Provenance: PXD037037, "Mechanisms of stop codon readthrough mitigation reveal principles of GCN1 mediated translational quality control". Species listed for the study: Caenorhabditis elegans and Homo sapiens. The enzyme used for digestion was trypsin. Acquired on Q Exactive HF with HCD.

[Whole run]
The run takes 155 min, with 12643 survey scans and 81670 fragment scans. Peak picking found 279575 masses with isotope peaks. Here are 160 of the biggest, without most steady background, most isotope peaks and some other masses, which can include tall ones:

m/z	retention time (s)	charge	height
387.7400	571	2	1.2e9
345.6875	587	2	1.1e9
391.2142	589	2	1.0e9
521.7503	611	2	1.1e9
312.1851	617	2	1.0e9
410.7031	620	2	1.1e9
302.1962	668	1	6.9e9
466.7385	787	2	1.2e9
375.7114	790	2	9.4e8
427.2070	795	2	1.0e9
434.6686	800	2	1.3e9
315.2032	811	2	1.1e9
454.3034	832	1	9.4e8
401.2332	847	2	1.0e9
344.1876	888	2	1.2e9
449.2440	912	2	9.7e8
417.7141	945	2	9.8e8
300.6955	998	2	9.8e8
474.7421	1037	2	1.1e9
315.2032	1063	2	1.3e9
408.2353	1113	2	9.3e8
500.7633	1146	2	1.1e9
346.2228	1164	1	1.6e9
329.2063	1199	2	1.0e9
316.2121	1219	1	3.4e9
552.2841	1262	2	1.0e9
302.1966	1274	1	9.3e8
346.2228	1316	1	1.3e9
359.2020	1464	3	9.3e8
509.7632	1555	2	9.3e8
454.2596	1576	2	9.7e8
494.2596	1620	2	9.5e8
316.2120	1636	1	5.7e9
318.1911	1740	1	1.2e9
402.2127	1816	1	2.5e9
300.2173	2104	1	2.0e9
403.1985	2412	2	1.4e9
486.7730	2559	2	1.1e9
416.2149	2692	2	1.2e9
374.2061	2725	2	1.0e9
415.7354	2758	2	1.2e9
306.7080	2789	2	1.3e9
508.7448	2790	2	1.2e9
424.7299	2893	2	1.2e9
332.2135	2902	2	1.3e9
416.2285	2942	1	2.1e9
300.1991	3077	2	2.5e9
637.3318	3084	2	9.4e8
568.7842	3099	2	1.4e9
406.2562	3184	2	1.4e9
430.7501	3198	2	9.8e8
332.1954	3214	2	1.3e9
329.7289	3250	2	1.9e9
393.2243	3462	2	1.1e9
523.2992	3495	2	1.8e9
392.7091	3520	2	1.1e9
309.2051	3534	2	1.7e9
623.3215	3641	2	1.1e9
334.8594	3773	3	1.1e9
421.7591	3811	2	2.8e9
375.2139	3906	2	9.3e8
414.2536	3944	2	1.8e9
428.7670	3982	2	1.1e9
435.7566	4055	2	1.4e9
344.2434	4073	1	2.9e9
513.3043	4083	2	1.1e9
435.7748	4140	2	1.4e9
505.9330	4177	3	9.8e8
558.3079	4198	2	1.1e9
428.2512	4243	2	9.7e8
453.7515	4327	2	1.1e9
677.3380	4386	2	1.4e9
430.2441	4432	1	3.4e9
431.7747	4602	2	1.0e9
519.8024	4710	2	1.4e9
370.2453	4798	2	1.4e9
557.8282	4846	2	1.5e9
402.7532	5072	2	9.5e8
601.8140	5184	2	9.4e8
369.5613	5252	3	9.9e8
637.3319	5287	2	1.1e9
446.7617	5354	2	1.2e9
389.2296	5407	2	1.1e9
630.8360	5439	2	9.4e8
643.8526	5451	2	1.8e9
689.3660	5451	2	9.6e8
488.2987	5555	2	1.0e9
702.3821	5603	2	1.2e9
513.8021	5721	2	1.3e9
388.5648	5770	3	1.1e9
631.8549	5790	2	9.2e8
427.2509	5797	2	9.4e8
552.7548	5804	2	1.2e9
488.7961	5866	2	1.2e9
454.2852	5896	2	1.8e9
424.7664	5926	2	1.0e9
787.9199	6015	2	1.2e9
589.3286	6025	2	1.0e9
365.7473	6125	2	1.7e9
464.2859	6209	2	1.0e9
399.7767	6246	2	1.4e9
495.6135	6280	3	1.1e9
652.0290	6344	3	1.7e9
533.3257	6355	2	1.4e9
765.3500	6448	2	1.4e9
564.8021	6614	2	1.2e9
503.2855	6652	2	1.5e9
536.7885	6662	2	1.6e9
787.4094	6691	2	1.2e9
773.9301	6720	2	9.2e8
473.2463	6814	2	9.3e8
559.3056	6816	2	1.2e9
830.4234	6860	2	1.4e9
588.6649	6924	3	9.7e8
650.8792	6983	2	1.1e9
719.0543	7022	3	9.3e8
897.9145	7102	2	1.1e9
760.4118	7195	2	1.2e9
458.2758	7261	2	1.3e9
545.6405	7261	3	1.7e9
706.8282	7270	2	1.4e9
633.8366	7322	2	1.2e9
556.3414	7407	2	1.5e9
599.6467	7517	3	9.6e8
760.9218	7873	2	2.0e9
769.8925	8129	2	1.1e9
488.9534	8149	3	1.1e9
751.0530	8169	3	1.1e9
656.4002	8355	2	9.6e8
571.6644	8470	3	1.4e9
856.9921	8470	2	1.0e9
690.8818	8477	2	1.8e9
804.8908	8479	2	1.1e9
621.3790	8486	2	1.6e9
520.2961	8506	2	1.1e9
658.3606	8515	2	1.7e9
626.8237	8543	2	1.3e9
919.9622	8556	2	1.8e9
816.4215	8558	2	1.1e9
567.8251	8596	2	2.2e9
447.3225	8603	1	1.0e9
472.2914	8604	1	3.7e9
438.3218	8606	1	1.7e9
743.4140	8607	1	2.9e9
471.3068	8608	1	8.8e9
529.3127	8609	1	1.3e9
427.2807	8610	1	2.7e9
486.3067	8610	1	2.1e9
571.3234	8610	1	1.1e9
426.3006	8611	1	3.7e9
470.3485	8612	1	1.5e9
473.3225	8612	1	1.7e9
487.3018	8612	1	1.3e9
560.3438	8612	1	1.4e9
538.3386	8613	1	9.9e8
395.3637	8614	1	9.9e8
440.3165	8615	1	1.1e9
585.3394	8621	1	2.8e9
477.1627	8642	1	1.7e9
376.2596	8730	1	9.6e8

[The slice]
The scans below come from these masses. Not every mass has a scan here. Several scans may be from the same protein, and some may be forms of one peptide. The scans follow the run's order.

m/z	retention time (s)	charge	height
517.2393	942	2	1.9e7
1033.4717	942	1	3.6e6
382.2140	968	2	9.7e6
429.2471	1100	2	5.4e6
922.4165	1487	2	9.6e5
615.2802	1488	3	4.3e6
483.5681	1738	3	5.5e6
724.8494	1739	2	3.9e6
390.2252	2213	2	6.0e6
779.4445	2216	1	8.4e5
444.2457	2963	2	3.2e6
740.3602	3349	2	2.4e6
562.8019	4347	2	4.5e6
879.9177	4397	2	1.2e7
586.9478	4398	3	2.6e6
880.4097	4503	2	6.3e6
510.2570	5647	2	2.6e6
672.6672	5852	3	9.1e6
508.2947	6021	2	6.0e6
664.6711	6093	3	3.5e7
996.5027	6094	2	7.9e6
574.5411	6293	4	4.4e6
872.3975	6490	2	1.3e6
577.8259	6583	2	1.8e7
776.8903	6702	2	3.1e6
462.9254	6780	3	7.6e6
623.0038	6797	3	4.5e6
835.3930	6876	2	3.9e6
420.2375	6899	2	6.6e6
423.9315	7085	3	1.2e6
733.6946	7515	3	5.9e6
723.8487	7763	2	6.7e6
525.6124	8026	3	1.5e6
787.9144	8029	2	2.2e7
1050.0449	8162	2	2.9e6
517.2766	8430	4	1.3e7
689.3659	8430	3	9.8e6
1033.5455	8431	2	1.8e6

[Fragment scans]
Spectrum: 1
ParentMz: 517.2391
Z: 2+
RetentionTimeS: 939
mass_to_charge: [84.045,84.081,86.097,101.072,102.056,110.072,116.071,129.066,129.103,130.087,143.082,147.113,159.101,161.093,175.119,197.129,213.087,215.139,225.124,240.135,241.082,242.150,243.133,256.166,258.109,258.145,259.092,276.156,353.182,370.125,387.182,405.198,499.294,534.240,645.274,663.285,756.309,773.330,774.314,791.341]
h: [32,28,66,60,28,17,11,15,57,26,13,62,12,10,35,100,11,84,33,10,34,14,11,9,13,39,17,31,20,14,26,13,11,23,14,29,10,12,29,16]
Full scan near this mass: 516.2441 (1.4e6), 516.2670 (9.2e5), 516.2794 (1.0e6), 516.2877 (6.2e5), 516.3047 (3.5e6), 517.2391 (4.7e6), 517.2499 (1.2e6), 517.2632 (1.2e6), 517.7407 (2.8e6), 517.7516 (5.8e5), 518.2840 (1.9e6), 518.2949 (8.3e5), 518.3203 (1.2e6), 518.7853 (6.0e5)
Peak labels: y1 at 147.113 | y2 at 276.156 | y3 at 405.198 | y4 at 534.240 | y5 at 663.285 | y6 at 791.341 | b2 at 243.133 | y1-H2O at 129.103 | y1-NH3 at 130.087 | y2-H2O at 258.145 | y5-H2O at 645.274 | y6-H2O at 773.330 | y6-NH3 at 774.314 | b2-H2O at 225.124 | b3-H2O at 353.182 | a1 at 102.056 | a2 at 215.139 | internal-EE-H2O at 241.082 | internal-LQ at 242.150 | internal-QE at 258.109 | internal-EE at 259.092 | imm. E-H2O at 84.045 | imm. K-NH3 at 84.081 | imm. L/I at 86.097 | imm. Q at 101.072
First choice: ELQEEEEK
Confidence in the match: secure

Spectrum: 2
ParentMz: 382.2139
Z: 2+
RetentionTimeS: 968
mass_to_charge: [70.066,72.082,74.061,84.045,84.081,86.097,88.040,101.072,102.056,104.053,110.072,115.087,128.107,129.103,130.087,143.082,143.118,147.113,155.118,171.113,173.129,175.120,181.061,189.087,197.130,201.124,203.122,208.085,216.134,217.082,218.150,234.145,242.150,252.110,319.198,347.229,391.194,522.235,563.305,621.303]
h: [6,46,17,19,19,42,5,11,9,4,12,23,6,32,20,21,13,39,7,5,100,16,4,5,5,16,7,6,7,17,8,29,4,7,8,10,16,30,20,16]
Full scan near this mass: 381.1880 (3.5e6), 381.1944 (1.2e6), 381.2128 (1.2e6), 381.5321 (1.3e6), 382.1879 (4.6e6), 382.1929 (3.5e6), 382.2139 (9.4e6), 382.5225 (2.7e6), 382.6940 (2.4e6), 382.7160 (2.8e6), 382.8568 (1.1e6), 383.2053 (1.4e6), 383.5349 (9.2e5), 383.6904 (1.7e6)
Peak labels: y1 at 147.113 | y2 at 234.145 | y3 at 347.229 | y5 at 563.305 | b2 at 201.124 | y1-H2O at 129.103 | y1-NH3 at 130.087 | y2-H2O at 216.134 | a1 at 74.061 | a2 at 173.129 | internal-SE-CO at 189.087 | internal-SE at 217.082 | imm. V at 72.082 | imm. E-H2O at 84.045 | imm. K-NH3 at 84.081 | imm. L/I at 86.097 | imm. E at 102.056
First choice: TVSEISK
Confidence in the match: favoured

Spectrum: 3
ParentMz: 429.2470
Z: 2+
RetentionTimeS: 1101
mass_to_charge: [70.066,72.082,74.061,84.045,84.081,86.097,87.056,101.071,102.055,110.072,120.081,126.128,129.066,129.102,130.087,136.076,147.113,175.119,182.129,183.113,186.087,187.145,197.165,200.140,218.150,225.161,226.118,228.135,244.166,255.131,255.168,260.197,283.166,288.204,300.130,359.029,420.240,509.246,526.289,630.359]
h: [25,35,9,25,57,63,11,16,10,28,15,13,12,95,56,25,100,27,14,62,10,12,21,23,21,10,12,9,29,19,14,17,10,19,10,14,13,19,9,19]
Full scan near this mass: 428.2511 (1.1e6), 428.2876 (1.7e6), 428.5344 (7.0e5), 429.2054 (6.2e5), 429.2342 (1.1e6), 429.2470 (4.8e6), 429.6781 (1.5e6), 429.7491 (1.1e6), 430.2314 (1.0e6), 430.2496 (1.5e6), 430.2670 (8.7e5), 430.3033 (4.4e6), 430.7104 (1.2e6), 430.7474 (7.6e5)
Peak labels: y1 at 147.113 | y6 at 630.359 | b2 at 228.135 | b5 at 526.289 | y1-H2O at 129.102 | y1-NH3 at 130.087 | a1 at 101.071 | a2 at 200.140 | prec-H2O 2+ at 420.240 | imm. V at 72.082 | imm. Q-NH3 at 84.045 | imm. K-NH3 at 84.081 | imm. L/I at 86.097
First choice: QVQGLQGK
Confidence in the match: probable

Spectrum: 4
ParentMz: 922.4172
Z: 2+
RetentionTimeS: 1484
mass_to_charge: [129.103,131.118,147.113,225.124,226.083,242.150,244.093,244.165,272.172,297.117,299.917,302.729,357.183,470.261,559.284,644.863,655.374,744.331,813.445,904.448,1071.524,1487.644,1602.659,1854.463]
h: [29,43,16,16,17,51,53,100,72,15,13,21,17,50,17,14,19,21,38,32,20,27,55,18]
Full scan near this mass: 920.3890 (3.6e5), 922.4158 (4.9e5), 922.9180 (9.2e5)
Peak labels: y1 at 147.113 | y2 at 244.165 | y4 at 470.261 | y6 at 655.374 | y8 at 813.445 | y10 at 1071.524 | y14 at 1487.644 | y14 2+ at 744.331 | y15 at 1602.659 | b2 at 242.150 | b3 at 357.183 | y1-H2O at 129.103 | b2-NH3 at 225.124 | internal-QD at 244.093
First choice: LQDGDEDEEGTGKPEPK
Confidence in the match: secure

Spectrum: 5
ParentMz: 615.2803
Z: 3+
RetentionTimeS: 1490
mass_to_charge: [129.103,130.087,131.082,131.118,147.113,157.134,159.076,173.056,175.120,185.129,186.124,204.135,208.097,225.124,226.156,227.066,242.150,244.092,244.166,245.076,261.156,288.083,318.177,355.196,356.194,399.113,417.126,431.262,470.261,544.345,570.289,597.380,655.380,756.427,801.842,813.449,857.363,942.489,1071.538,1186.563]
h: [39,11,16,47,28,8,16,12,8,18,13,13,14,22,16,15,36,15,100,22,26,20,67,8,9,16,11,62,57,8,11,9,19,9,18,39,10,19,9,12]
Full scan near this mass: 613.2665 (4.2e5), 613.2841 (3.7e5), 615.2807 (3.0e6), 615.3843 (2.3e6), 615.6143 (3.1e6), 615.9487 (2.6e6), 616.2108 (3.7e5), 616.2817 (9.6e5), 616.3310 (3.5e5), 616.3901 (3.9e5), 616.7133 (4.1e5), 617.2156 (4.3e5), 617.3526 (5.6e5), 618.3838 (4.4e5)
Same neutral mass as scan 4, at another charge and at about the same time. The peaks in common include scan 4's b2, y1, y2, y4, y6, y8 and y10.
Peak labels: y1 at 147.113 | y2 at 244.166 | y4 at 470.261 | y6 at 655.380 | y7 at 756.427 | y8 at 813.449 | y9 at 942.489 | y10 at 1071.538 | y11 at 1186.563 | y15 2+ at 801.842 | b2 at 242.150 | y1-H2O at 129.103 | y1-NH3 at 130.087 | y2-H2O at 226.156 | y3-H2O at 355.196 | y16-NH3 2+ at 857.363 | b2-NH3 at 225.124 | internal-GT-CO at 131.082 | internal-GT at 159.076 | internal-DG at 173.056 | internal-GK at 186.124 | internal-DE-H2O at 227.066 | internal-QD at 244.092 | internal-DE at 245.076 | internal-DGD at 288.083 | internal-DGDE at 417.126
First choice: LQDGDEDEEGTGKPEPK
Confidence in the match: secure

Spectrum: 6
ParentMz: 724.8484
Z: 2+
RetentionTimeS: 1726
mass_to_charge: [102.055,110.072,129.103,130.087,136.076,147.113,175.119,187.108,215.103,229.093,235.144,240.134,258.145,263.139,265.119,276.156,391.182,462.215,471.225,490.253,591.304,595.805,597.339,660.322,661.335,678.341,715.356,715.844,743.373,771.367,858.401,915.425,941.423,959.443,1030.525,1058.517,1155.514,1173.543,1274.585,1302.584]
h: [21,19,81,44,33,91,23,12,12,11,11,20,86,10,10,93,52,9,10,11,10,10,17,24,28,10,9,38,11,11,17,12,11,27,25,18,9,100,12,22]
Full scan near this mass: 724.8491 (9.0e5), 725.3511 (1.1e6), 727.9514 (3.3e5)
Peak labels: y1 at 147.113 | y2 at 276.156 | y3 at 391.182 | y4 at 490.253 | y5 at 591.304 | y6 at 678.341 | y10 2+ at 595.805 | y11 2+ at 660.322 | b6 at 771.367 | b7 at 858.401 | b8 at 959.443 | b9 at 1058.517 | b10 at 1173.543 | b11 at 1302.584 | y1-H2O at 129.103 | y1-NH3 at 130.087 | y2-H2O at 258.145 | b8-H2O at 941.423 | b8-H2O 2+ at 471.225 | b10-H2O at 1155.514 | a1 at 102.055 | a6 at 743.373 | a9 at 1030.525 | a11 at 1274.585 | prec-H2O 2+ at 715.844 | internal-VD-CO at 187.108 | internal-VD at 215.103
First choice: EERENLSTVDEK
Confidence in the match: secure

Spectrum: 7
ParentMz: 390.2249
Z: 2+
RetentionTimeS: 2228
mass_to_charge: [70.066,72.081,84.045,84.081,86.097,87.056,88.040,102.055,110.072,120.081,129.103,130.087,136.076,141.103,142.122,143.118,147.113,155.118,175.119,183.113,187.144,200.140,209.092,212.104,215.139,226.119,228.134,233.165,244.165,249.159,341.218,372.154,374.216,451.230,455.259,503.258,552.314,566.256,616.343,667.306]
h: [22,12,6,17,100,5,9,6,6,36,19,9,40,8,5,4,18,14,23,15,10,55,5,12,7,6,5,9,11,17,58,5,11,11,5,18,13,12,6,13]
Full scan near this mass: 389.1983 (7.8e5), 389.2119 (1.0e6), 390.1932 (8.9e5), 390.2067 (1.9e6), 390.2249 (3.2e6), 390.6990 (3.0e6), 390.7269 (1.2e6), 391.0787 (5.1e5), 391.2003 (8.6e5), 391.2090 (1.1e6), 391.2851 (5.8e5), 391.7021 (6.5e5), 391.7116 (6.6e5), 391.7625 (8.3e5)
Peak labels: y1 at 147.113 | y2 at 244.165 | y3 at 341.218 | y4 at 455.259 | y5 at 552.314 | b2 at 228.134 | y1-H2O at 129.103 | y1-NH3 at 130.087 | a1 at 87.056 | a2 at 200.140 | internal-PN at 212.104 | imm. P at 70.066 | imm. K-NH3 at 84.081 | imm. L/I at 86.097
First choice: NLPNPPK
Confidence in the match: secure

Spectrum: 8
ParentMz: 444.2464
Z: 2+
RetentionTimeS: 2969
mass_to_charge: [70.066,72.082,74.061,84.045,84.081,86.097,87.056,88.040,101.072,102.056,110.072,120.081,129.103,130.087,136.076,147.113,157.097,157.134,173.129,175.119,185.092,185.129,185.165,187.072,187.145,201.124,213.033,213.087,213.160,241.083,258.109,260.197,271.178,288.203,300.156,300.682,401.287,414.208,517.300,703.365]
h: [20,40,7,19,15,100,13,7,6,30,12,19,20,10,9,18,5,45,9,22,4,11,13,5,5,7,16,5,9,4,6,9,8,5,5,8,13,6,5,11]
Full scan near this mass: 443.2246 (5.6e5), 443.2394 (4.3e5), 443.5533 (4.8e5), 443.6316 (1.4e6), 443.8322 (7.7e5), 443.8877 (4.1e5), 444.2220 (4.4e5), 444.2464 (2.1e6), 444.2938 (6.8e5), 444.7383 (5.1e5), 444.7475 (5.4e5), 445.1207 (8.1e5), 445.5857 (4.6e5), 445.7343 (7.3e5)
Peak labels: y1 at 147.113 | y2 at 260.197 | y5 at 517.300 | y7 at 703.365 | b2 at 185.129 | b3 at 300.156 | y1-H2O at 129.103 | y1-NH3 at 130.087 | a2 at 157.134 | internal-DAA at 258.109 | imm. E-H2O at 84.045 | imm. K-NH3 at 84.081 | imm. L/I at 86.097 | imm. D at 88.040 | imm. E at 102.056
First choice: ALDAAGELK
Confidence in the match: secure

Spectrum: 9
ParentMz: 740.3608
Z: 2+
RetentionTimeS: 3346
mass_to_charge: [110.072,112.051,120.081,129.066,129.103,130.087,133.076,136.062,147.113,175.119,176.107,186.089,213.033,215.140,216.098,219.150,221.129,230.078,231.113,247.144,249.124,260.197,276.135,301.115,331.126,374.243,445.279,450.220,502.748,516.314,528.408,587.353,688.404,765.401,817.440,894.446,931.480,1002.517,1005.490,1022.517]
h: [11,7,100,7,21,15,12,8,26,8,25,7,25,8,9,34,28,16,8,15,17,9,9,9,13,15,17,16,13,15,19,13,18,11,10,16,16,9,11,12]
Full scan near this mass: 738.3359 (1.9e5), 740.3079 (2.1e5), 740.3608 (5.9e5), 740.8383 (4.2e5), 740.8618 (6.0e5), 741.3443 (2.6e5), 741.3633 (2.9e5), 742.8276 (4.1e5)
Peak labels: y1 at 147.113 | y2 at 260.197 | y3 at 374.243 | y4 at 445.279 | y5 at 516.314 | y6 at 587.353 | y7 at 688.404 | y8 at 817.440 | y9 at 931.480 | y10 at 1002.517 | b2 at 249.124 | y1-H2O at 129.103 | y1-NH3 at 130.087 | b2-H2O at 231.113 | a2 at 221.129 | internal-AN at 186.089 | internal-TN at 216.098 | internal-ND at 230.078 | internal-NDA at 301.115 | internal-TND at 331.126 | imm. F at 120.081
First choice: FTNDANETAAANLK
Confidence in the match: secure

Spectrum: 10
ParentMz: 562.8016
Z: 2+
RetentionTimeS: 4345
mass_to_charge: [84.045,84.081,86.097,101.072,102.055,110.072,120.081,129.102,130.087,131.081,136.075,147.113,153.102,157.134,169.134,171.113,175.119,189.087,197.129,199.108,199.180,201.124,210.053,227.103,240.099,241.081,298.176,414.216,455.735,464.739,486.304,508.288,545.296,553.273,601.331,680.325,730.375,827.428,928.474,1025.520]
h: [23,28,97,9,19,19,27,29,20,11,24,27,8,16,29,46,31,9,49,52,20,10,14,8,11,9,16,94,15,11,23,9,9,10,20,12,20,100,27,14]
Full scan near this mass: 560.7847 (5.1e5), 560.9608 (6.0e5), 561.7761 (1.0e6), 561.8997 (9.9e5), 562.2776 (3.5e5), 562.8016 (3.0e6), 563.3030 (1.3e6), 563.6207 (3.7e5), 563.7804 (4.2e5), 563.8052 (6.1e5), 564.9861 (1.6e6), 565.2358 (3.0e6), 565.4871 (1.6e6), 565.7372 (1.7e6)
Peak labels: y1 at 175.119 | y4 at 486.304 | y5 at 601.331 | y6 at 730.375 | y7 at 827.428 | y7 2+ at 414.216 | y8 at 928.474 | y8 2+ at 464.739 | y9 at 1025.520 | b2 at 197.129 | b3 at 298.176 | y8-H2O 2+ at 455.735 | a2 at 169.134 | internal-PT-CO at 171.113 | internal-PT at 199.108 | internal-PE at 227.103 | imm. E-H2O at 84.045 | imm. L/I at 86.097 | imm. E at 102.055
First choice: VPTPEDITPR
Confidence in the match: secure

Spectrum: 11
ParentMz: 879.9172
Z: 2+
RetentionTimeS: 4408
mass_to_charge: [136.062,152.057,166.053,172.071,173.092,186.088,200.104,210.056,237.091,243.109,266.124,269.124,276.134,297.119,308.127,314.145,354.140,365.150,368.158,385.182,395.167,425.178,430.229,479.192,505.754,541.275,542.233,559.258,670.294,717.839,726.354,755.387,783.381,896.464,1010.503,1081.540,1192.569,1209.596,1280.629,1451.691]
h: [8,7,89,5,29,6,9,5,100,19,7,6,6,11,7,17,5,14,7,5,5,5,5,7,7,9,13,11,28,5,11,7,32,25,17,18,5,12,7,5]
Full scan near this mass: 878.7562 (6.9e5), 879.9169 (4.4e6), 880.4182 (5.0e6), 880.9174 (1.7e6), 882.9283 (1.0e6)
Peak labels: y1 at 166.053 | y2 at 237.091 | y3 at 308.127 | y4 at 365.150 | y5 at 479.192 | b2 at 276.134 | b4 at 542.233 | b5 at 670.294 | b6 at 783.381 | b7 at 896.464 | b8 at 1010.503 | b8 2+ at 505.754 | b9 at 1081.540 | b9 2+ at 541.275 | b10 at 1209.596 | b11 at 1280.629 | b13 at 1451.691 | b13 2+ at 726.354 | y2-CH4SO at 173.092 | b10-NH3 at 1192.569 | b13-NH3 2+ at 717.839 | a6 at 755.387 | internal-NG at 172.071 | internal-NA at 186.088 | internal-AQ at 200.104 | internal-ANG at 243.109 | internal-HQ at 266.124 | internal-NAQ at 314.145 | internal-NAQA at 385.182 | internal-QEH at 395.167
First choice: FQEHQLLNAQANGAAM[Oxidation]
Confidence in the match: secure

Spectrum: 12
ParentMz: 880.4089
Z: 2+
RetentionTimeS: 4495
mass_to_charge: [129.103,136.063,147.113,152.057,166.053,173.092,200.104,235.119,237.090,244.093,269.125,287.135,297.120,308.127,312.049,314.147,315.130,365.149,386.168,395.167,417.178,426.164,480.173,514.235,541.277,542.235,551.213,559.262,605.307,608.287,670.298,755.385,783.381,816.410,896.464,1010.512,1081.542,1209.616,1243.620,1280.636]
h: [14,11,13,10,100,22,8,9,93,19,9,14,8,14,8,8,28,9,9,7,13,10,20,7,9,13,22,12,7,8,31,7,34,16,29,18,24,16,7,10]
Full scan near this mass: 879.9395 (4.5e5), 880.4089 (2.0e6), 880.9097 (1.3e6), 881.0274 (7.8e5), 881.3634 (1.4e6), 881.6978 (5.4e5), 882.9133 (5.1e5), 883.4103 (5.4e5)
Relative to scan 11, the neutral mass is about 0.98 Da heavier. Recurring here: that scan's b9, b9 2+, b10, b11, y1, y2, y3 and y4. Shifted by that mass: that scan's y5 to 480.173.
Peak labels: y1 at 166.053 | y2 at 237.090 | y3 at 308.127 | y4 at 365.149 | y5 at 480.173 | y6 at 551.213 | b4 at 542.235 | b5 at 670.298 | b6 at 783.381 | b7 at 896.464 | b8 at 1010.512 | b9 at 1081.542 | b9 2+ at 541.277 | b10 at 1209.616 | b10 2+ at 605.307 | b11 at 1280.636 | y2-CH4SO at 173.092 | a6 at 755.385 | internal-AQ at 200.104 | internal-AN[Deamidated]G at 244.093 | internal-NAQ at 314.147 | internal-QAN[Deamidated] at 315.130 | internal-AQAN[Deamidated] at 386.168 | internal-QEH at 395.167
First choice: FQEHQLLNAQAN[Deamidated]GAAM[Oxidation]
Confidence in the match: secure

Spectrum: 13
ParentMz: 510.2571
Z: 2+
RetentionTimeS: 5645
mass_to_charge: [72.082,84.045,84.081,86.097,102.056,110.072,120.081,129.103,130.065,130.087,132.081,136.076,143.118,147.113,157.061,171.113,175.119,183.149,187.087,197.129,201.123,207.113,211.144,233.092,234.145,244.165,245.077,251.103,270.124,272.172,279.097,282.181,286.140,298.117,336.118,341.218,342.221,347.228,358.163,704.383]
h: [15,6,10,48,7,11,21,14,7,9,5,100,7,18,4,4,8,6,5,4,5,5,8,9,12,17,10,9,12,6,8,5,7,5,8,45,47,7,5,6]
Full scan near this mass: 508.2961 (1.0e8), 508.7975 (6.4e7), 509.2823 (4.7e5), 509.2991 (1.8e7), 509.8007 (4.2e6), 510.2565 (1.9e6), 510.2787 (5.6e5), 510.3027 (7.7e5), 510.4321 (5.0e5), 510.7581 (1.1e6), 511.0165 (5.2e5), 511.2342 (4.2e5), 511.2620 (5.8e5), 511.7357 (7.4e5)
Peak labels: y1 at 147.113 | y2 at 234.145 | y3 at 347.228 | y6 at 704.383 | y1-H2O at 129.103 | y1-NH3 at 130.087 | b2-H2O at 298.117 | a1 at 102.056 | internal-DEI at 358.163 | imm. E-H2O at 84.045 | imm. K-NH3 at 84.081 | imm. L/I at 86.097
First choice: EWDEILSK
Confidence in the match: favoured

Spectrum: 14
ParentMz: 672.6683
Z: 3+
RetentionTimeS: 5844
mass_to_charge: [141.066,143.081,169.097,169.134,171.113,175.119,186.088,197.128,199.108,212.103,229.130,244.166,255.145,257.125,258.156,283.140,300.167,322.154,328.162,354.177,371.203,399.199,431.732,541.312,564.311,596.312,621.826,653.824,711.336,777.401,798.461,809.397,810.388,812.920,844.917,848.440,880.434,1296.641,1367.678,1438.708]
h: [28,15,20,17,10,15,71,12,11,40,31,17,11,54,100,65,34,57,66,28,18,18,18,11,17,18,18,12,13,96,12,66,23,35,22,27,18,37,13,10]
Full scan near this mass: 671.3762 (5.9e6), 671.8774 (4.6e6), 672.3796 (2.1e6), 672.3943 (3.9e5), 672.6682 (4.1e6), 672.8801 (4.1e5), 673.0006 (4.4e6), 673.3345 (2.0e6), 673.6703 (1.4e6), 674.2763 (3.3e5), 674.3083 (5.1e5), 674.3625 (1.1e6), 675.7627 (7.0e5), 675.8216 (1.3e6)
Peak labels: y1 at 175.119 | y2 at 322.154 | y7 2+ at 431.732 | y10 2+ at 596.312 | y11 2+ at 653.824 | y12 2+ at 711.336 | y14 2+ at 809.397 | y15 2+ at 844.917 | y16 2+ at 880.434 | b3 at 186.088 | b4 at 257.125 | b5 at 328.162 | b6 at 399.199 | y2-CH4SO at 258.156 | y7-CH4SO at 798.461 | y10-CH4SO 2+ at 564.311 | y11-CH4SO 2+ at 621.826 | y14-CH4SO 2+ at 777.401 | y15-CH4SO 2+ at 812.920 | y16-CH4SO 2+ at 848.440 | a4 at 229.130 | a5 at 300.167 | a6 at 371.203
First choice: GGAAAAPVDDTIDVGRLDM[Oxidation]R
Confidence in the match: secure

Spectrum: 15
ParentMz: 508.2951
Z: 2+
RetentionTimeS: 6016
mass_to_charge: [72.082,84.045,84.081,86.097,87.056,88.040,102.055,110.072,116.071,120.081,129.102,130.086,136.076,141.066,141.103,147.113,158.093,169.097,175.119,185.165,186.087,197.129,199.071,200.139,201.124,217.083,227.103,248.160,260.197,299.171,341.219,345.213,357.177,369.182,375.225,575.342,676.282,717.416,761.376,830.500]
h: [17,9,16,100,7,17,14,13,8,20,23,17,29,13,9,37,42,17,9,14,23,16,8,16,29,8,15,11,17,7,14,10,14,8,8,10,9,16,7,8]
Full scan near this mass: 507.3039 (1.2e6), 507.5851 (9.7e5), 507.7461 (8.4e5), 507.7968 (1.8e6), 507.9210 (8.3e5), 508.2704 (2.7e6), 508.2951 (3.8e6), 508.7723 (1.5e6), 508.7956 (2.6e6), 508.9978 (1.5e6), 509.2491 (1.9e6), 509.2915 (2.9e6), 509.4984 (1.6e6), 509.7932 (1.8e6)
Peak labels: y1 at 147.113 | y2 at 248.160 | y6 at 717.416 | y7 at 830.500 | b2 at 186.087 | b3 at 299.171 | y1-H2O at 129.102 | y1-NH3 at 130.086 | a1 at 87.056 | a2 at 158.093 | internal-NLL at 341.219 | internal-IEN at 357.177 | imm. E-H2O at 84.045 | imm. K-NH3 at 84.081 | imm. L/I at 86.097 | imm. E at 102.055
First choice: NAIENLLTK
Confidence in the match: secure

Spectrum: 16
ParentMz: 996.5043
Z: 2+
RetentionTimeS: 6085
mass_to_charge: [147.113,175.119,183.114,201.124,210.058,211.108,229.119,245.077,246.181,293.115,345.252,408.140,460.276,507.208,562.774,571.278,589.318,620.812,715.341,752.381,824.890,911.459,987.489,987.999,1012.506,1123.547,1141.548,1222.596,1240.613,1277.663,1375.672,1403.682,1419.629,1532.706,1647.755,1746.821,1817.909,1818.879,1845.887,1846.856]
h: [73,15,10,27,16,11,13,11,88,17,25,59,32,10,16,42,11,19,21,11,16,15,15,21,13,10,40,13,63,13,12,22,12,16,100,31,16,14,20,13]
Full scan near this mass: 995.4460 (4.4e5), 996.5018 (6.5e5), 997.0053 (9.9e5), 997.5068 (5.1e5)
Peak labels: y1 at 147.113 | y2 at 246.181 | y3 at 345.252 | y4 at 460.276 | y5 at 589.318 | y6 at 752.381 | y11 at 1277.663 | b2 at 229.119 | b6 at 715.341 | b8 at 911.459 | b9 at 1012.506 | b10 at 1141.548 | b10 2+ at 571.278 | b11 at 1240.613 | b11 2+ at 620.812 | b12 at 1403.682 | b14 at 1647.755 | b15 at 1746.821 | b16 at 1845.887 | b2-H2O at 211.108 | b10-H2O at 1123.547 | b11-H2O at 1222.596 | a2 at 201.124 | prec-H2O 2+ at 987.489 | internal-ED at 245.077 | internal-YE at 293.115 | internal-YED at 408.140 | internal-VYED at 507.208 | prec-H2O 2+ isotope at 987.999
First choice: EVNSERPVTEVYEDVVK
Confidence in the match: secure

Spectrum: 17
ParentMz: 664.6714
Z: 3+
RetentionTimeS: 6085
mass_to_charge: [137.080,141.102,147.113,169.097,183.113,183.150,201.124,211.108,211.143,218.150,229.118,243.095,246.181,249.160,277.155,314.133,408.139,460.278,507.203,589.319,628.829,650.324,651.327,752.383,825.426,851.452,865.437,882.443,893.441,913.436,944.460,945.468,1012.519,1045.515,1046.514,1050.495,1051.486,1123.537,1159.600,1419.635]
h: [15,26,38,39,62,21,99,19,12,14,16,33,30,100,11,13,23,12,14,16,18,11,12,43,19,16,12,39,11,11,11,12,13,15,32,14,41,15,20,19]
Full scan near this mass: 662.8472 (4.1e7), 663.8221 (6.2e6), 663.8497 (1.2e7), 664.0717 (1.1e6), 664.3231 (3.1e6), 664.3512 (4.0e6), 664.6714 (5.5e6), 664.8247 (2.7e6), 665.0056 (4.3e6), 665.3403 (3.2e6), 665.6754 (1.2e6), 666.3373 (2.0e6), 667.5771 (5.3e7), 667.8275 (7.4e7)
The same neutral mass as scan 16, at another charge and at about the same time. The peaks in common include that scan's b2, y1, y2, y4, y5 and y6.
Peak labels: y1 at 147.113 | y2 at 246.181 | y4 at 460.278 | y5 at 589.319 | y6 at 752.383 | y7 at 851.452 | y14 2+ at 825.426 | y15 2+ at 882.443 | b2 at 229.118 | b2-H2O at 211.108 | b8-H2O at 893.441 | b10-H2O at 1123.537 | a2 at 201.124 | internal-YED at 408.139
First choice: EVNSERPVTEVYEDVVK
Confidence in the match: secure

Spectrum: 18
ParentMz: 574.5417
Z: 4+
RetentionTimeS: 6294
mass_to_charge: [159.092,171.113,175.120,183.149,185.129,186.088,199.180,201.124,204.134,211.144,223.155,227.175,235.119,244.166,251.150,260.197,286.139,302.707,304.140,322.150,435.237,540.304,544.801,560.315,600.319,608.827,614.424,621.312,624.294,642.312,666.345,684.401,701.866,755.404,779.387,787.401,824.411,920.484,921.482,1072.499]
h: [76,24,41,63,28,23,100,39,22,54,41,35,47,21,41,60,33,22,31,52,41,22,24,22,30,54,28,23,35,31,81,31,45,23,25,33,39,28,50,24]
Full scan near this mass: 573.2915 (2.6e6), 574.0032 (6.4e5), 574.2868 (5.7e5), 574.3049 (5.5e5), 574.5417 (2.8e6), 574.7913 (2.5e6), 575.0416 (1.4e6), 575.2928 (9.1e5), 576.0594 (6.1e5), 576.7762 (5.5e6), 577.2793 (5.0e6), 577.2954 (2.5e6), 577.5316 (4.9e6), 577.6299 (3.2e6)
Peak labels: y2 at 260.197 | y9 2+ at 544.801 | y10 2+ at 608.827 | y11 2+ at 666.345 | y12 2+ at 701.866 | y14 2+ at 787.401 | b3 at 322.150 | b4 at 435.237 | b5 at 621.312 | b7 at 779.387 | y10-NH3 2+ at 600.319 | b3-H2O at 304.140 | imm. W at 159.092
First choice: SPHIWTGNADQEDRVESLIK
Confidence in the match: secure

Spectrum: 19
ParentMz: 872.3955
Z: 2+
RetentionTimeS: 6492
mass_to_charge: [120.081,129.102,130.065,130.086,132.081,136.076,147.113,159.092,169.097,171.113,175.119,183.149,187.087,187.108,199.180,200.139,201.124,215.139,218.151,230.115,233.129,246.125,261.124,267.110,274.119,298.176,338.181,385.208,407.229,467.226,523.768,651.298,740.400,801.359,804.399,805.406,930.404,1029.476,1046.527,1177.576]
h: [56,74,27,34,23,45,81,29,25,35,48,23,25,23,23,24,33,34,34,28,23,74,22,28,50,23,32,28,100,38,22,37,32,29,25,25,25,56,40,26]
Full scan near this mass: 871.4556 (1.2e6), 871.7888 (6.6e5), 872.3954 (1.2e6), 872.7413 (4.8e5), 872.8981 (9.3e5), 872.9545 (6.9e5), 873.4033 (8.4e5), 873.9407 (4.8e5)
Peak labels: y1 at 147.113 | y3 at 407.229 | y6 at 801.359 | y7 at 930.404 | y8 at 1029.476 | b2 at 274.119 | y1-H2O at 129.102 | y1-NH3 at 130.086 | a2 at 246.125 | internal-GVVE at 385.208 | imm. F at 120.081 | imm. Y at 136.076 | imm. W at 159.092
First choice: SWNNGGVVEC[Carbamidomethyl]SFPYK
Confidence in the match: probable

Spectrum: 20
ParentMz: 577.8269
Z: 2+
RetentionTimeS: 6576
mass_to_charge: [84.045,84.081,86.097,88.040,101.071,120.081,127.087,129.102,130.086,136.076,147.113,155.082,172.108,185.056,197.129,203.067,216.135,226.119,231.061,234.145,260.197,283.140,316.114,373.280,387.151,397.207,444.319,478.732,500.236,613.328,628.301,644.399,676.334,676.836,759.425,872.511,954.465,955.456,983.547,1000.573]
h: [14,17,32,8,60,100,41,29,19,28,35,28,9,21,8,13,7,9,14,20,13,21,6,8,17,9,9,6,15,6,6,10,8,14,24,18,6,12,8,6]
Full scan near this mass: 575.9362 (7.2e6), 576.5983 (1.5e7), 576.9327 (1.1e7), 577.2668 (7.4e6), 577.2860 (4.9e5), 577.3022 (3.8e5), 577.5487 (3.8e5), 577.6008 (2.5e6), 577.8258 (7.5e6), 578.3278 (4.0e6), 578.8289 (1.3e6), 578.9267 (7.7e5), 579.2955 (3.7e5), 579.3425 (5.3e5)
Peak labels: y1 at 147.113 | y2 at 260.197 | y3 at 373.280 | y4 at 444.319 | y6 at 644.399 | y7 at 759.425 | y8 at 872.511 | y9 at 1000.573 | b2 at 155.082 | b3 at 283.140 | y1-H2O at 129.102 | y1-NH3 at 130.086 | y9-NH3 at 983.547 | a2 at 127.087 | internal-DAE at 316.114 | internal-DAEA at 387.151 | imm. E-H2O at 84.045 | imm. K-NH3 at 84.081 | imm. L/I at 86.097 | imm. D at 88.040 | imm. Q at 101.071
First choice: GPQIDAEALLK
Confidence in the match: secure

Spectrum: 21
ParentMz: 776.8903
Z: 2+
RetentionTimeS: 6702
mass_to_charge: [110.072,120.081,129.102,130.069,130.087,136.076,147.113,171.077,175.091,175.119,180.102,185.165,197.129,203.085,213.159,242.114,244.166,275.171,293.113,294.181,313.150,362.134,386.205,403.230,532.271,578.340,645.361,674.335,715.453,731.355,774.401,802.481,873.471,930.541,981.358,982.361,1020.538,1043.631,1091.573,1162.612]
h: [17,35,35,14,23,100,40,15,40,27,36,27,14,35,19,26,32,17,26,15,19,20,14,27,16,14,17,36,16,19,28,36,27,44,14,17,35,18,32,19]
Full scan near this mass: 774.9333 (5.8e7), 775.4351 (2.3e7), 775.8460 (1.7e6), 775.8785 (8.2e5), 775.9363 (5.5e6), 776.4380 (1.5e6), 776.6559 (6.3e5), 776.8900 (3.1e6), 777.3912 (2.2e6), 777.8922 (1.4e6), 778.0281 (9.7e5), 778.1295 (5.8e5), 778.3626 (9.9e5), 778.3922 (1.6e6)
Peak labels: y1 at 147.113 | y3 at 275.171 | y4 at 403.230 | y5 at 532.271 | y6 at 645.361 | y7 at 774.401 | y8 at 873.471 | y9 at 1020.538 | y10 at 1091.573 | y11 at 1162.612 | b2 at 203.085 | y1-H2O at 129.102 | y1-NH3 at 130.087 | y4-NH3 at 386.205 | a2 at 175.091 | imm. F at 120.081
First choice: MASTAAFVELEQGAK
Confidence in the match: secure

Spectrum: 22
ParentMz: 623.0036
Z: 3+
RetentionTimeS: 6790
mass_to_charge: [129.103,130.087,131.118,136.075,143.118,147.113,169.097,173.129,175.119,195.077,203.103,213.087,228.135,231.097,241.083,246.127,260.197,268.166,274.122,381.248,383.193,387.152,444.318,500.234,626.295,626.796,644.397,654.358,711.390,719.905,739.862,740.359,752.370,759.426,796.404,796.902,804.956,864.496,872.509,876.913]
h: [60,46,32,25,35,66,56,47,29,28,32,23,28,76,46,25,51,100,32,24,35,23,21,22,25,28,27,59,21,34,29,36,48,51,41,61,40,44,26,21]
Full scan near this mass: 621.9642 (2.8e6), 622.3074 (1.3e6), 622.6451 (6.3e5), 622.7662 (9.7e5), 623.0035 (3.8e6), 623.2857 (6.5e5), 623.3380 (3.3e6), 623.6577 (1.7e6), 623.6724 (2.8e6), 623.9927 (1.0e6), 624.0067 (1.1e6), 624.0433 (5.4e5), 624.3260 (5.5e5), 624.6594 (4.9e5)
Against scan 20, this peptide measures about 712.35 Da heavier. Recurring here: that scan's y1, y2, y4, y6, y7 and y8.
Peak labels: y1 at 147.113 | y2 at 260.197 | y4 at 444.318 | y6 at 644.397 | y7 at 759.426 | y8 at 872.509 | y13 2+ at 719.905 | y15 2+ at 804.956 | y1-H2O at 129.103 | y1-NH3 at 130.087 | y13-NH3 2+ at 711.390 | b2-H2O at 241.083 | b7-H2O at 752.370 | a2 at 231.097 | internal-DAEA at 387.152
First choice: EEGLQRGPQIDAEALLK
Confidence in the match: secure

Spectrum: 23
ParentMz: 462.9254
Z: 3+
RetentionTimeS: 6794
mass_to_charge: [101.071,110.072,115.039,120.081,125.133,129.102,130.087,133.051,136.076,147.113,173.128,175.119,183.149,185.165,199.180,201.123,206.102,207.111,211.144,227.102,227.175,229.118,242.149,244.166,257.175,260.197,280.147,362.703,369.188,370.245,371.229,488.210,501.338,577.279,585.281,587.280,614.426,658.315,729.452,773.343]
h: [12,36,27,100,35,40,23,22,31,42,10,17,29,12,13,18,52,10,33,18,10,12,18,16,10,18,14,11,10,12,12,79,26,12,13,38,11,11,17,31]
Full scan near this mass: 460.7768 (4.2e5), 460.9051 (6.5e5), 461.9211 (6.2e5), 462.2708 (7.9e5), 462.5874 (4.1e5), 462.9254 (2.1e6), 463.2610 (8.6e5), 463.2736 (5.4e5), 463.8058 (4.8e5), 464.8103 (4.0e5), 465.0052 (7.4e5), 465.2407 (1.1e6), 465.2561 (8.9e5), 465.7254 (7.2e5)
Peak labels: y1 at 147.113 | y2 at 260.197 | y4 at 501.338 | y5 at 614.426 | y6 at 729.452 | b4 at 488.210 | b5 at 587.280 | b6 at 658.315 | b7 at 773.343 | y1-H2O at 129.102 | y1-NH3 at 130.087 | y3-H2O at 370.245 | y3-NH3 at 371.229 | imm. Q at 101.071
First choice: SREDVADLLQLK
Confidence in the match: secure

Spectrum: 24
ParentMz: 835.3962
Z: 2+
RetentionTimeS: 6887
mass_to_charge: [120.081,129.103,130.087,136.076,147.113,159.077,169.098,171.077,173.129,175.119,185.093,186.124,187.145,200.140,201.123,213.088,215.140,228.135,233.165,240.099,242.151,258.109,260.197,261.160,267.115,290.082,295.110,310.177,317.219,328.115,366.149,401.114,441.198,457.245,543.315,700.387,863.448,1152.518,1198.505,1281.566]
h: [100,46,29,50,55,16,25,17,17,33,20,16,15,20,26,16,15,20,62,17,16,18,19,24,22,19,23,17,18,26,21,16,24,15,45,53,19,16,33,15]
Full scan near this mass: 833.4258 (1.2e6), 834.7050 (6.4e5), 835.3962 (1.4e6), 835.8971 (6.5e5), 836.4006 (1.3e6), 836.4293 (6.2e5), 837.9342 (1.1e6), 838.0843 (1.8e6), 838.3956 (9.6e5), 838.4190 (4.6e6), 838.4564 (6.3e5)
Peak labels: y1 at 147.113 | y2 at 260.197 | y6 at 700.387 | y7 at 863.448 | y9 at 1152.518 | y10 at 1281.566 | b2 at 261.160 | y1-H2O at 129.103 | y1-NH3 at 130.087 | a2 at 233.165 | internal-PD-CO at 185.093 | internal-PD at 213.088 | internal-QE-H2O at 240.099 | internal-LQ at 242.151 | internal-QE at 258.109 | internal-EC[Carbamidomethyl] at 290.082 | internal-PDD at 328.115 | internal-PDDI at 441.198 | imm. F at 120.081 | imm. Y at 136.076
First choice: FLQEC[Carbamidomethyl]EYPDDIIK
Confidence in the match: secure

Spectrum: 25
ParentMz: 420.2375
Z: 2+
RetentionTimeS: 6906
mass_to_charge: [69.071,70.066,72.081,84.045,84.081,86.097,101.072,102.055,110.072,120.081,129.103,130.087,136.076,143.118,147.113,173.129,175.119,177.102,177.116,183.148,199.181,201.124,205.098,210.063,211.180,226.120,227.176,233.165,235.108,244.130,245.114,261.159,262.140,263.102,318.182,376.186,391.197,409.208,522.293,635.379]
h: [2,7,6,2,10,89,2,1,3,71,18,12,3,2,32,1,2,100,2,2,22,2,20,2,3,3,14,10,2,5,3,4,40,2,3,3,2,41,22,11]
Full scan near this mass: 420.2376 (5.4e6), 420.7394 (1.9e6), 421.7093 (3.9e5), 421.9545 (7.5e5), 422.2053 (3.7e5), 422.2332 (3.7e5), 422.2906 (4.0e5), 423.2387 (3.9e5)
Peak labels: y1 at 147.113 | y2 at 262.140 | y3 at 409.208 | y4 at 522.293 | y5 at 635.379 | b2 at 205.098 | b3 at 318.182 | y1-H2O at 129.103 | y1-NH3 at 130.087 | y2-H2O at 244.130 | y2-NH3 at 245.114 | y3-H2O at 391.197 | a2 at 177.102 | internal-II-CO at 199.181 | internal-II at 227.176 | internal-FI-CO at 233.165 | internal-FD-CO at 235.108 | internal-FI at 261.159 | internal-FD at 263.102 | internal-IFD at 376.186 | imm. K-NH3 at 84.081 | imm. L/I at 86.097 | imm. F at 120.081
First choice: GFIIFDK
Confidence in the match: uncertain
Not ruled out: GFLLFDK (uncertain)

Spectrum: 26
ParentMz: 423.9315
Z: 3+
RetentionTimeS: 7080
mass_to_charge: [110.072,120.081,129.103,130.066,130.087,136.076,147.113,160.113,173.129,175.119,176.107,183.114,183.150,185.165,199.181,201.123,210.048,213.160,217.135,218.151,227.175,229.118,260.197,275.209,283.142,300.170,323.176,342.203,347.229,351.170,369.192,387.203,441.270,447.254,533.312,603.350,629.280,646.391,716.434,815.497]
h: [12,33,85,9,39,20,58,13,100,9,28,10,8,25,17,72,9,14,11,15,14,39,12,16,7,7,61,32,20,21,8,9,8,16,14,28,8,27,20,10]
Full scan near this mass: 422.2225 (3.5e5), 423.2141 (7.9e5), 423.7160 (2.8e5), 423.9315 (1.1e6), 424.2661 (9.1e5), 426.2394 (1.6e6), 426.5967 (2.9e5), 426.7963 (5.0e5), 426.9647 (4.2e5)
Peak labels: y1 at 147.113 | y2 at 275.209 | y4 at 447.254 | y6 at 603.350 | y7 at 716.434 | y8 at 815.497 | b2 at 229.118 | b3 at 342.203 | y1-H2O at 129.103 | y1-NH3 at 130.087 | a2 at 201.123 | internal-DILV at 441.270
First choice: IDILVLGVGDKK
Confidence in the match: secure

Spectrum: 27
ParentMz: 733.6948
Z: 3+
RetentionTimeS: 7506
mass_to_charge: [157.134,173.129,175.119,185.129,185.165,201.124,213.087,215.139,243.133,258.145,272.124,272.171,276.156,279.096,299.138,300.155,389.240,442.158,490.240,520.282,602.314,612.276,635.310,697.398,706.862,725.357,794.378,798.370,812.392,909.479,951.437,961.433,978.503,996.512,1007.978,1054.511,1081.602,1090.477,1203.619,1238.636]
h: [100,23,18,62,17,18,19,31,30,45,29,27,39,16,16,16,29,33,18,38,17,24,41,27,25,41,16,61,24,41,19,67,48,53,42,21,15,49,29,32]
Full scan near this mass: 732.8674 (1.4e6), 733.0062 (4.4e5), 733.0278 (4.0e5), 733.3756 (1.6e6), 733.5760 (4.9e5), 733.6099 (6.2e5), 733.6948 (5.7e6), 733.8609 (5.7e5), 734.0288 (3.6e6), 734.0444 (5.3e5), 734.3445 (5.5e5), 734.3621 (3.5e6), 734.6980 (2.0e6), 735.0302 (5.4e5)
Peak labels: y2 at 276.156 | y3 at 389.240 | y4 at 520.282 | y5 at 635.310 | y6 at 798.370 | y7 at 961.433 | y8 at 1090.477 | y15 2+ at 951.437 | y16 2+ at 1007.978 | b2 at 185.129 | b6 at 697.398 | b8 at 909.479 | b9 at 996.512 | b11 at 1238.636 | y2-H2O at 258.145 | b9-H2O at 978.503 | b9-NH3 2+ at 490.240 | a2 at 157.134 | internal-SL-CO at 173.129 | internal-SL at 201.124 | internal-PD at 213.087 | internal-IE-CO at 215.139 | internal-IE at 243.133 | internal-YD at 279.096
First choice: ALIERNPDSLEYYDMLEK
Confidence in the match: secure

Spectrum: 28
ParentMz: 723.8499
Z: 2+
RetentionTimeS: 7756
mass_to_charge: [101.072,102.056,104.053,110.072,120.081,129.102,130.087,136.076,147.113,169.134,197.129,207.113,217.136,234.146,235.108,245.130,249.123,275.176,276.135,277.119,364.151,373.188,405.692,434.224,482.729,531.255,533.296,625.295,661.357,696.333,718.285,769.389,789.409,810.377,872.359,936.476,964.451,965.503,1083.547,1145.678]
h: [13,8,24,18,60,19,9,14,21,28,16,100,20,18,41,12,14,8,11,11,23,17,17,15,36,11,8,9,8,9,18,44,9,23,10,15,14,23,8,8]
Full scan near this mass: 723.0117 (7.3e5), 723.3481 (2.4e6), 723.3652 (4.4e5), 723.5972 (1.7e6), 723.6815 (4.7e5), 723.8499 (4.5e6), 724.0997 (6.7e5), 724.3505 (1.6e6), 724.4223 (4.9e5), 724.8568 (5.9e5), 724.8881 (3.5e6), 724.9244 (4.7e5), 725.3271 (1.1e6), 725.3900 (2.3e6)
Peak labels: y1 at 147.113 | y2 at 234.146 | y4 at 434.224 | y5 at 533.296 | y6 at 661.357 | y7 at 789.409 | y8 at 936.476 | y9 at 1083.547 | b2 at 235.108 | b3 at 364.151 | y1-H2O at 129.102 | y1-NH3 at 130.087 | a2 at 207.113 | internal-FE-CO at 249.123 | internal-FQ at 276.135 | internal-FE at 277.119 | imm. Q at 101.072 | imm. E at 102.056 | imm. F at 120.081
First choice: SFEFFQQVAESK
Confidence in the match: secure

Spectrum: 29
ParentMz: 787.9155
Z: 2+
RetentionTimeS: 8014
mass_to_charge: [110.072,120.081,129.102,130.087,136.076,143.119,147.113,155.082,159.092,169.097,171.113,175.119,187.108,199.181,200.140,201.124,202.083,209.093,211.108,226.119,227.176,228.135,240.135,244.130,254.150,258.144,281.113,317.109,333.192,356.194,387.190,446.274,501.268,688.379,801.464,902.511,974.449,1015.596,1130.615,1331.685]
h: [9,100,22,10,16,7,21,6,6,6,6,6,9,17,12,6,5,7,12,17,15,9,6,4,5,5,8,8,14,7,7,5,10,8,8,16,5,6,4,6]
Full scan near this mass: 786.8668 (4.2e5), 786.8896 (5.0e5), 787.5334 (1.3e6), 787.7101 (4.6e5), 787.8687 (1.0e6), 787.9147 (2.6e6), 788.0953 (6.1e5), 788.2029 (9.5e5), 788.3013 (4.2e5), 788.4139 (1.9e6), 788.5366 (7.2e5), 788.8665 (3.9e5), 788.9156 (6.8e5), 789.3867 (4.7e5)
Peak labels: y1 at 147.113 | y2 at 333.192 | y3 at 446.274 | y5 at 688.379 | y6 at 801.464 | y7 at 902.511 | y8 at 1015.596 | y9 at 1130.615 | b3 at 244.130 | y1-H2O at 129.102 | y1-NH3 at 130.087 | b3-H2O at 226.119 | internal-SND at 317.109 | internal-LNQ at 356.194 | imm. W at 159.092
First choice: GSVSNDLTLNQLWK
Confidence in the match: secure

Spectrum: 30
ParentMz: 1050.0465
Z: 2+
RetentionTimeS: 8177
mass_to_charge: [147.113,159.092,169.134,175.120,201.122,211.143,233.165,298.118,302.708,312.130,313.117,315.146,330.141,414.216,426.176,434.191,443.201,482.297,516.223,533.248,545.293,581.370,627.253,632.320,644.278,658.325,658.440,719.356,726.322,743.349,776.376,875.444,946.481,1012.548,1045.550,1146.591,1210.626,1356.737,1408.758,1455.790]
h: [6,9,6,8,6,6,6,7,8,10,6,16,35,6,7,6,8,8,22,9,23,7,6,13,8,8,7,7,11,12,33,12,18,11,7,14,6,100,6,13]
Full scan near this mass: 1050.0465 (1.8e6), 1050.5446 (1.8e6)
Peak labels: y1 at 147.113 | y5 at 545.293 | y6 at 632.320 | y7 at 719.356 | y8 at 776.376 | y9 at 875.444 | y10 at 946.481 | y11 at 1045.550 | y12 at 1146.591 | y14 at 1356.737 | y15 at 1455.790 | b3 at 330.141 | b4 at 516.223 | b5 at 644.278 | b6 at 743.349 | b3-H2O at 312.130 | b3-NH3 at 313.117 | b5-NH3 at 627.253 | b6-NH3 at 726.322 | internal-TV at 201.122 | internal-PI at 211.143 | internal-QW at 315.146 | internal-WQV at 414.216 | internal-QWQ at 443.201 | internal-PITVA at 482.297 | imm. W at 159.092
First choice: NSQWQVPITVAVGSSPSDVK
Confidence in the match: secure

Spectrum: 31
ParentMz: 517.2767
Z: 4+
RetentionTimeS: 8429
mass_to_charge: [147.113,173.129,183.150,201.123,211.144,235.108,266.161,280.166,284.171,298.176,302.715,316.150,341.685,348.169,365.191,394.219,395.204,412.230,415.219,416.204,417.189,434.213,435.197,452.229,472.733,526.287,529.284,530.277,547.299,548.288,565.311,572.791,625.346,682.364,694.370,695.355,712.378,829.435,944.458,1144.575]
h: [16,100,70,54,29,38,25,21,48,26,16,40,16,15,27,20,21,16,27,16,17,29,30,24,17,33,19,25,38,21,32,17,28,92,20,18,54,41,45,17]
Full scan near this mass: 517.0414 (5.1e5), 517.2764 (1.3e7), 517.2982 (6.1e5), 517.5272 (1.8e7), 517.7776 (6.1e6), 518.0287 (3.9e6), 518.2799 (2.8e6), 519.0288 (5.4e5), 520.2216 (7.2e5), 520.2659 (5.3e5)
Peak labels: y1 at 147.113 | y2 at 284.171 | y3 at 412.230 | y6 at 625.346 | y7 at 682.364 | y7 2+ at 341.685 | y8 at 829.435 | y8 2+ at 415.219 | y9 at 944.458 | y9 2+ at 472.733 | y11 at 1144.575 | y11 2+ at 572.791 | b3 at 365.191 | b4 at 452.229 | b5 at 565.311 | b6 at 712.378 | y2-H2O at 266.161 | y3-H2O at 394.219 | y3-NH3 at 395.204 | b3-NH3 at 348.169 | b4-H2O at 434.213 | b4-NH3 at 435.197 | b5-H2O at 547.299 | b5-NH3 at 548.288 | b6-H2O at 694.370 | b6-NH3 at 695.355 | internal-SL-CO at 173.129 | internal-PL-CO at 183.150 | internal-SL at 201.123 | internal-PL at 211.144 | internal-PLS-H2O at 280.166 | internal-PLS at 298.176 | internal-SLD at 316.150 | internal-PLSLD at 526.287
First choice: QVHSLFPLSLDFGGGVQHK
Confidence in the match: secure

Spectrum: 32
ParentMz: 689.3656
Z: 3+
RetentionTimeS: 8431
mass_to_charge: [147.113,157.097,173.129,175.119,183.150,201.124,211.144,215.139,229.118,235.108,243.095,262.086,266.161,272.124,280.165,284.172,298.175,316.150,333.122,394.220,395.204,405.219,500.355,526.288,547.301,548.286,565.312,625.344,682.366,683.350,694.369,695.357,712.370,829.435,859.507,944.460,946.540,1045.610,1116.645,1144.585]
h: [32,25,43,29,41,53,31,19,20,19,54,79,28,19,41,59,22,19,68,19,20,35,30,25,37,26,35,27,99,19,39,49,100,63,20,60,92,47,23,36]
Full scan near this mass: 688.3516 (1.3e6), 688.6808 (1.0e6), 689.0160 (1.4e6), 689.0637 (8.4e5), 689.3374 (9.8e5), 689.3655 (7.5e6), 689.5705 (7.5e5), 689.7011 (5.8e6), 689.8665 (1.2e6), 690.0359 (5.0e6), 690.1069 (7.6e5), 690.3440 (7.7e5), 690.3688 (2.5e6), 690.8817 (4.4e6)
Same neutral mass as scan 31, in a different charge state and at about the same time. The peaks in common include that scan's b6, y1, y2, y6, y7, y8, y9 and y11.
Peak labels: y1 at 147.113 | y2 at 284.172 | y6 at 625.344 | y7 at 682.366 | y8 at 829.435 | y9 at 944.460 | y11 at 1144.585 | b5 at 565.312 | b6 at 712.370 | b7 2+ at 405.219 | y2-H2O at 266.161 | y3-H2O at 394.220 | y3-NH3 at 395.204 | b5-H2O at 547.301 | b5-NH3 at 548.286 | b6-H2O at 694.369 | b6-NH3 at 695.357 | internal-GV at 157.097 | internal-SL-CO at 173.129 | internal-PL-CO at 183.150 | internal-SL at 201.124 | internal-PL at 211.144 | internal-LD at 229.118 | internal-PLS-H2O at 280.165 | internal-PLS at 298.175 | internal-SLD at 316.150 | internal-PLSLD at 526.288
First choice: QVHSLFPLSLDFGGGVQHK
Confidence in the match: secure

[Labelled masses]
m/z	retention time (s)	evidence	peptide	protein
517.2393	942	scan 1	ELQEEEEK	hpo-29
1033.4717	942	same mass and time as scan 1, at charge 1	ELQEEEEK	hpo-29
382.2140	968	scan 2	TVSEISK (uncertain)	teg-4, if the peptide is right
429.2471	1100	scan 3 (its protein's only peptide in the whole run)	QVQGLQGK	HERC2 (rests on one peptide)
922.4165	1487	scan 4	LQDGDEDEEGTGKPEPK	T20B12.3
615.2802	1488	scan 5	LQDGDEDEEGTGKPEPK	T20B12.3
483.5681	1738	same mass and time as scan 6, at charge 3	EERENLSTVDEK	Proteoglycan 4 (Q23330)
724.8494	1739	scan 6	EERENLSTVDEK	Proteoglycan 4 (Q23330)
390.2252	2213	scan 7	NLPNPPK	sfxn-1.5
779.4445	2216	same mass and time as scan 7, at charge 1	NLPNPPK	sfxn-1.5
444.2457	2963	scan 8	ALDAAGELK	alh-13
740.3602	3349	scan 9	FTNDANETAAANLK	xrn-2
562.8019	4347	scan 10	VPTPEDITPR	nuaf-3
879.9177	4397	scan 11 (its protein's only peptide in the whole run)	FQEHQLLNAQANGAAM[Oxidation]	tin-9.1 (rests on one peptide)
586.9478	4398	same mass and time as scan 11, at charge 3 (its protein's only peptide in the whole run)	FQEHQLLNAQANGAAM[Oxidation]	tin-9.1 (rests on one peptide)
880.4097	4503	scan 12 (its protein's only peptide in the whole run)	FQEHQLLNAQAN[Deamidated]GAAM[Oxidation]	tin-9.1 (rests on one peptide)
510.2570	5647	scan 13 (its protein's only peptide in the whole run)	EWDEILSK (uncertain)	ugt-45, if the peptide is right (rests on one peptide)
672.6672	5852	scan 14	GGAAAAPVDDTIDVGRLDM[Oxidation]R	mars-1
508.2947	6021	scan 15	NAIENLLTK	smc-3
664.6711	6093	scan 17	EVNSERPVTEVYEDVVK	C29F7.3
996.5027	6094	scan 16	EVNSERPVTEVYEDVVK	C29F7.3
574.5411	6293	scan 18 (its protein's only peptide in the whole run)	SPHIWTGNADQEDRVESLIK	CHCH domain-containing protein (C6KRJ5) (rests on one peptide)
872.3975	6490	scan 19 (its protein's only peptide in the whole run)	SWNNGGVVEC[Carbamidomethyl]SFPYK	nsph-3.2 (rests on one peptide)
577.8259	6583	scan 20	GPQIDAEALLK	hpo-29
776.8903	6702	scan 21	MASTAAFVELEQGAK	mars-1
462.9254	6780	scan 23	SREDVADLLQLK	alh-13
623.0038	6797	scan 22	EEGLQRGPQIDAEALLK	hpo-29
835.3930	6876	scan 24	FLQEC[Carbamidomethyl]EYPDDIIK	T20B12.3
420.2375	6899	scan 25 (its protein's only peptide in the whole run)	GFIIFDK (I or L uncertain)	C29F3.7 (rests on one peptide)
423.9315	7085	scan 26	IDILVLGVGDKK	nuaf-3
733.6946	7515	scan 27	ALIERNPDSLEYYDMLEK	hpo-29
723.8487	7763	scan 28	SFEFFQQVAESK	xrn-2
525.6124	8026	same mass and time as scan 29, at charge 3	GSVSNDLTLNQLWK	sfxn-1.5
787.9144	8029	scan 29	GSVSNDLTLNQLWK	sfxn-1.5
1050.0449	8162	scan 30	NSQWQVPITVAVGSSPSDVK	pam-1
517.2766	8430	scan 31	QVHSLFPLSLDFGGGVQHK	hpo-29
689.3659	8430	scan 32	QVHSLFPLSLDFGGGVQHK	hpo-29
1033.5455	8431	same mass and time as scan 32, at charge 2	QVHSLFPLSLDFGGGVQHK	hpo-29

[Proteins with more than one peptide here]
- Scans 1, 20, 22, 27, 31 and 32: 5 peptides of N-alpha-acetyltransferase 16, NatA auxiliary subunit (hpo-29, Q8WTL6). These scans cover residues 254-271, 612-619, 628-644 and 822-840 of its 852 residues.
- Scans 4, 5 and 24: 2 peptides of Uncharacterized protein T20B12.3 (T20B12.3, P41843). These scans cover residues 54-66 and 439-455 of its 504 residues.
- Scans 7 and 29: 2 peptides of Sidoreflexin (sfxn-1.5, Q22161). These scans cover residues 60-73 and 310-316 of its 324 residues.
- Scans 8 and 23: 2 peptides of Probable delta-1-pyrroline-5-carboxylate synthase (alh-13, P54889). These scans cover residues 534-545 and 790-798 of its 802 residues.
- Scans 9 and 28: 2 peptides of 5'-3' exoribonuclease 2 homolog (xrn-2, Q9U299). These scans cover residues 482-495 and 718-729 of its 975 residues.
- Scans 10 and 26: 2 peptides of NADH dehydrogenase [ubiquinone] 1 alpha subcomplex assembly factor 3 (nuaf-3, Q93931). These scans cover residues 104-113 and 125-136 of its 270 residues.
- Scans 14 and 21: 2 peptides of Methionine--tRNA ligase, cytoplasmic (mars-1, Q20970). These scans cover residues 624-638 and 744-763 of its 917 residues.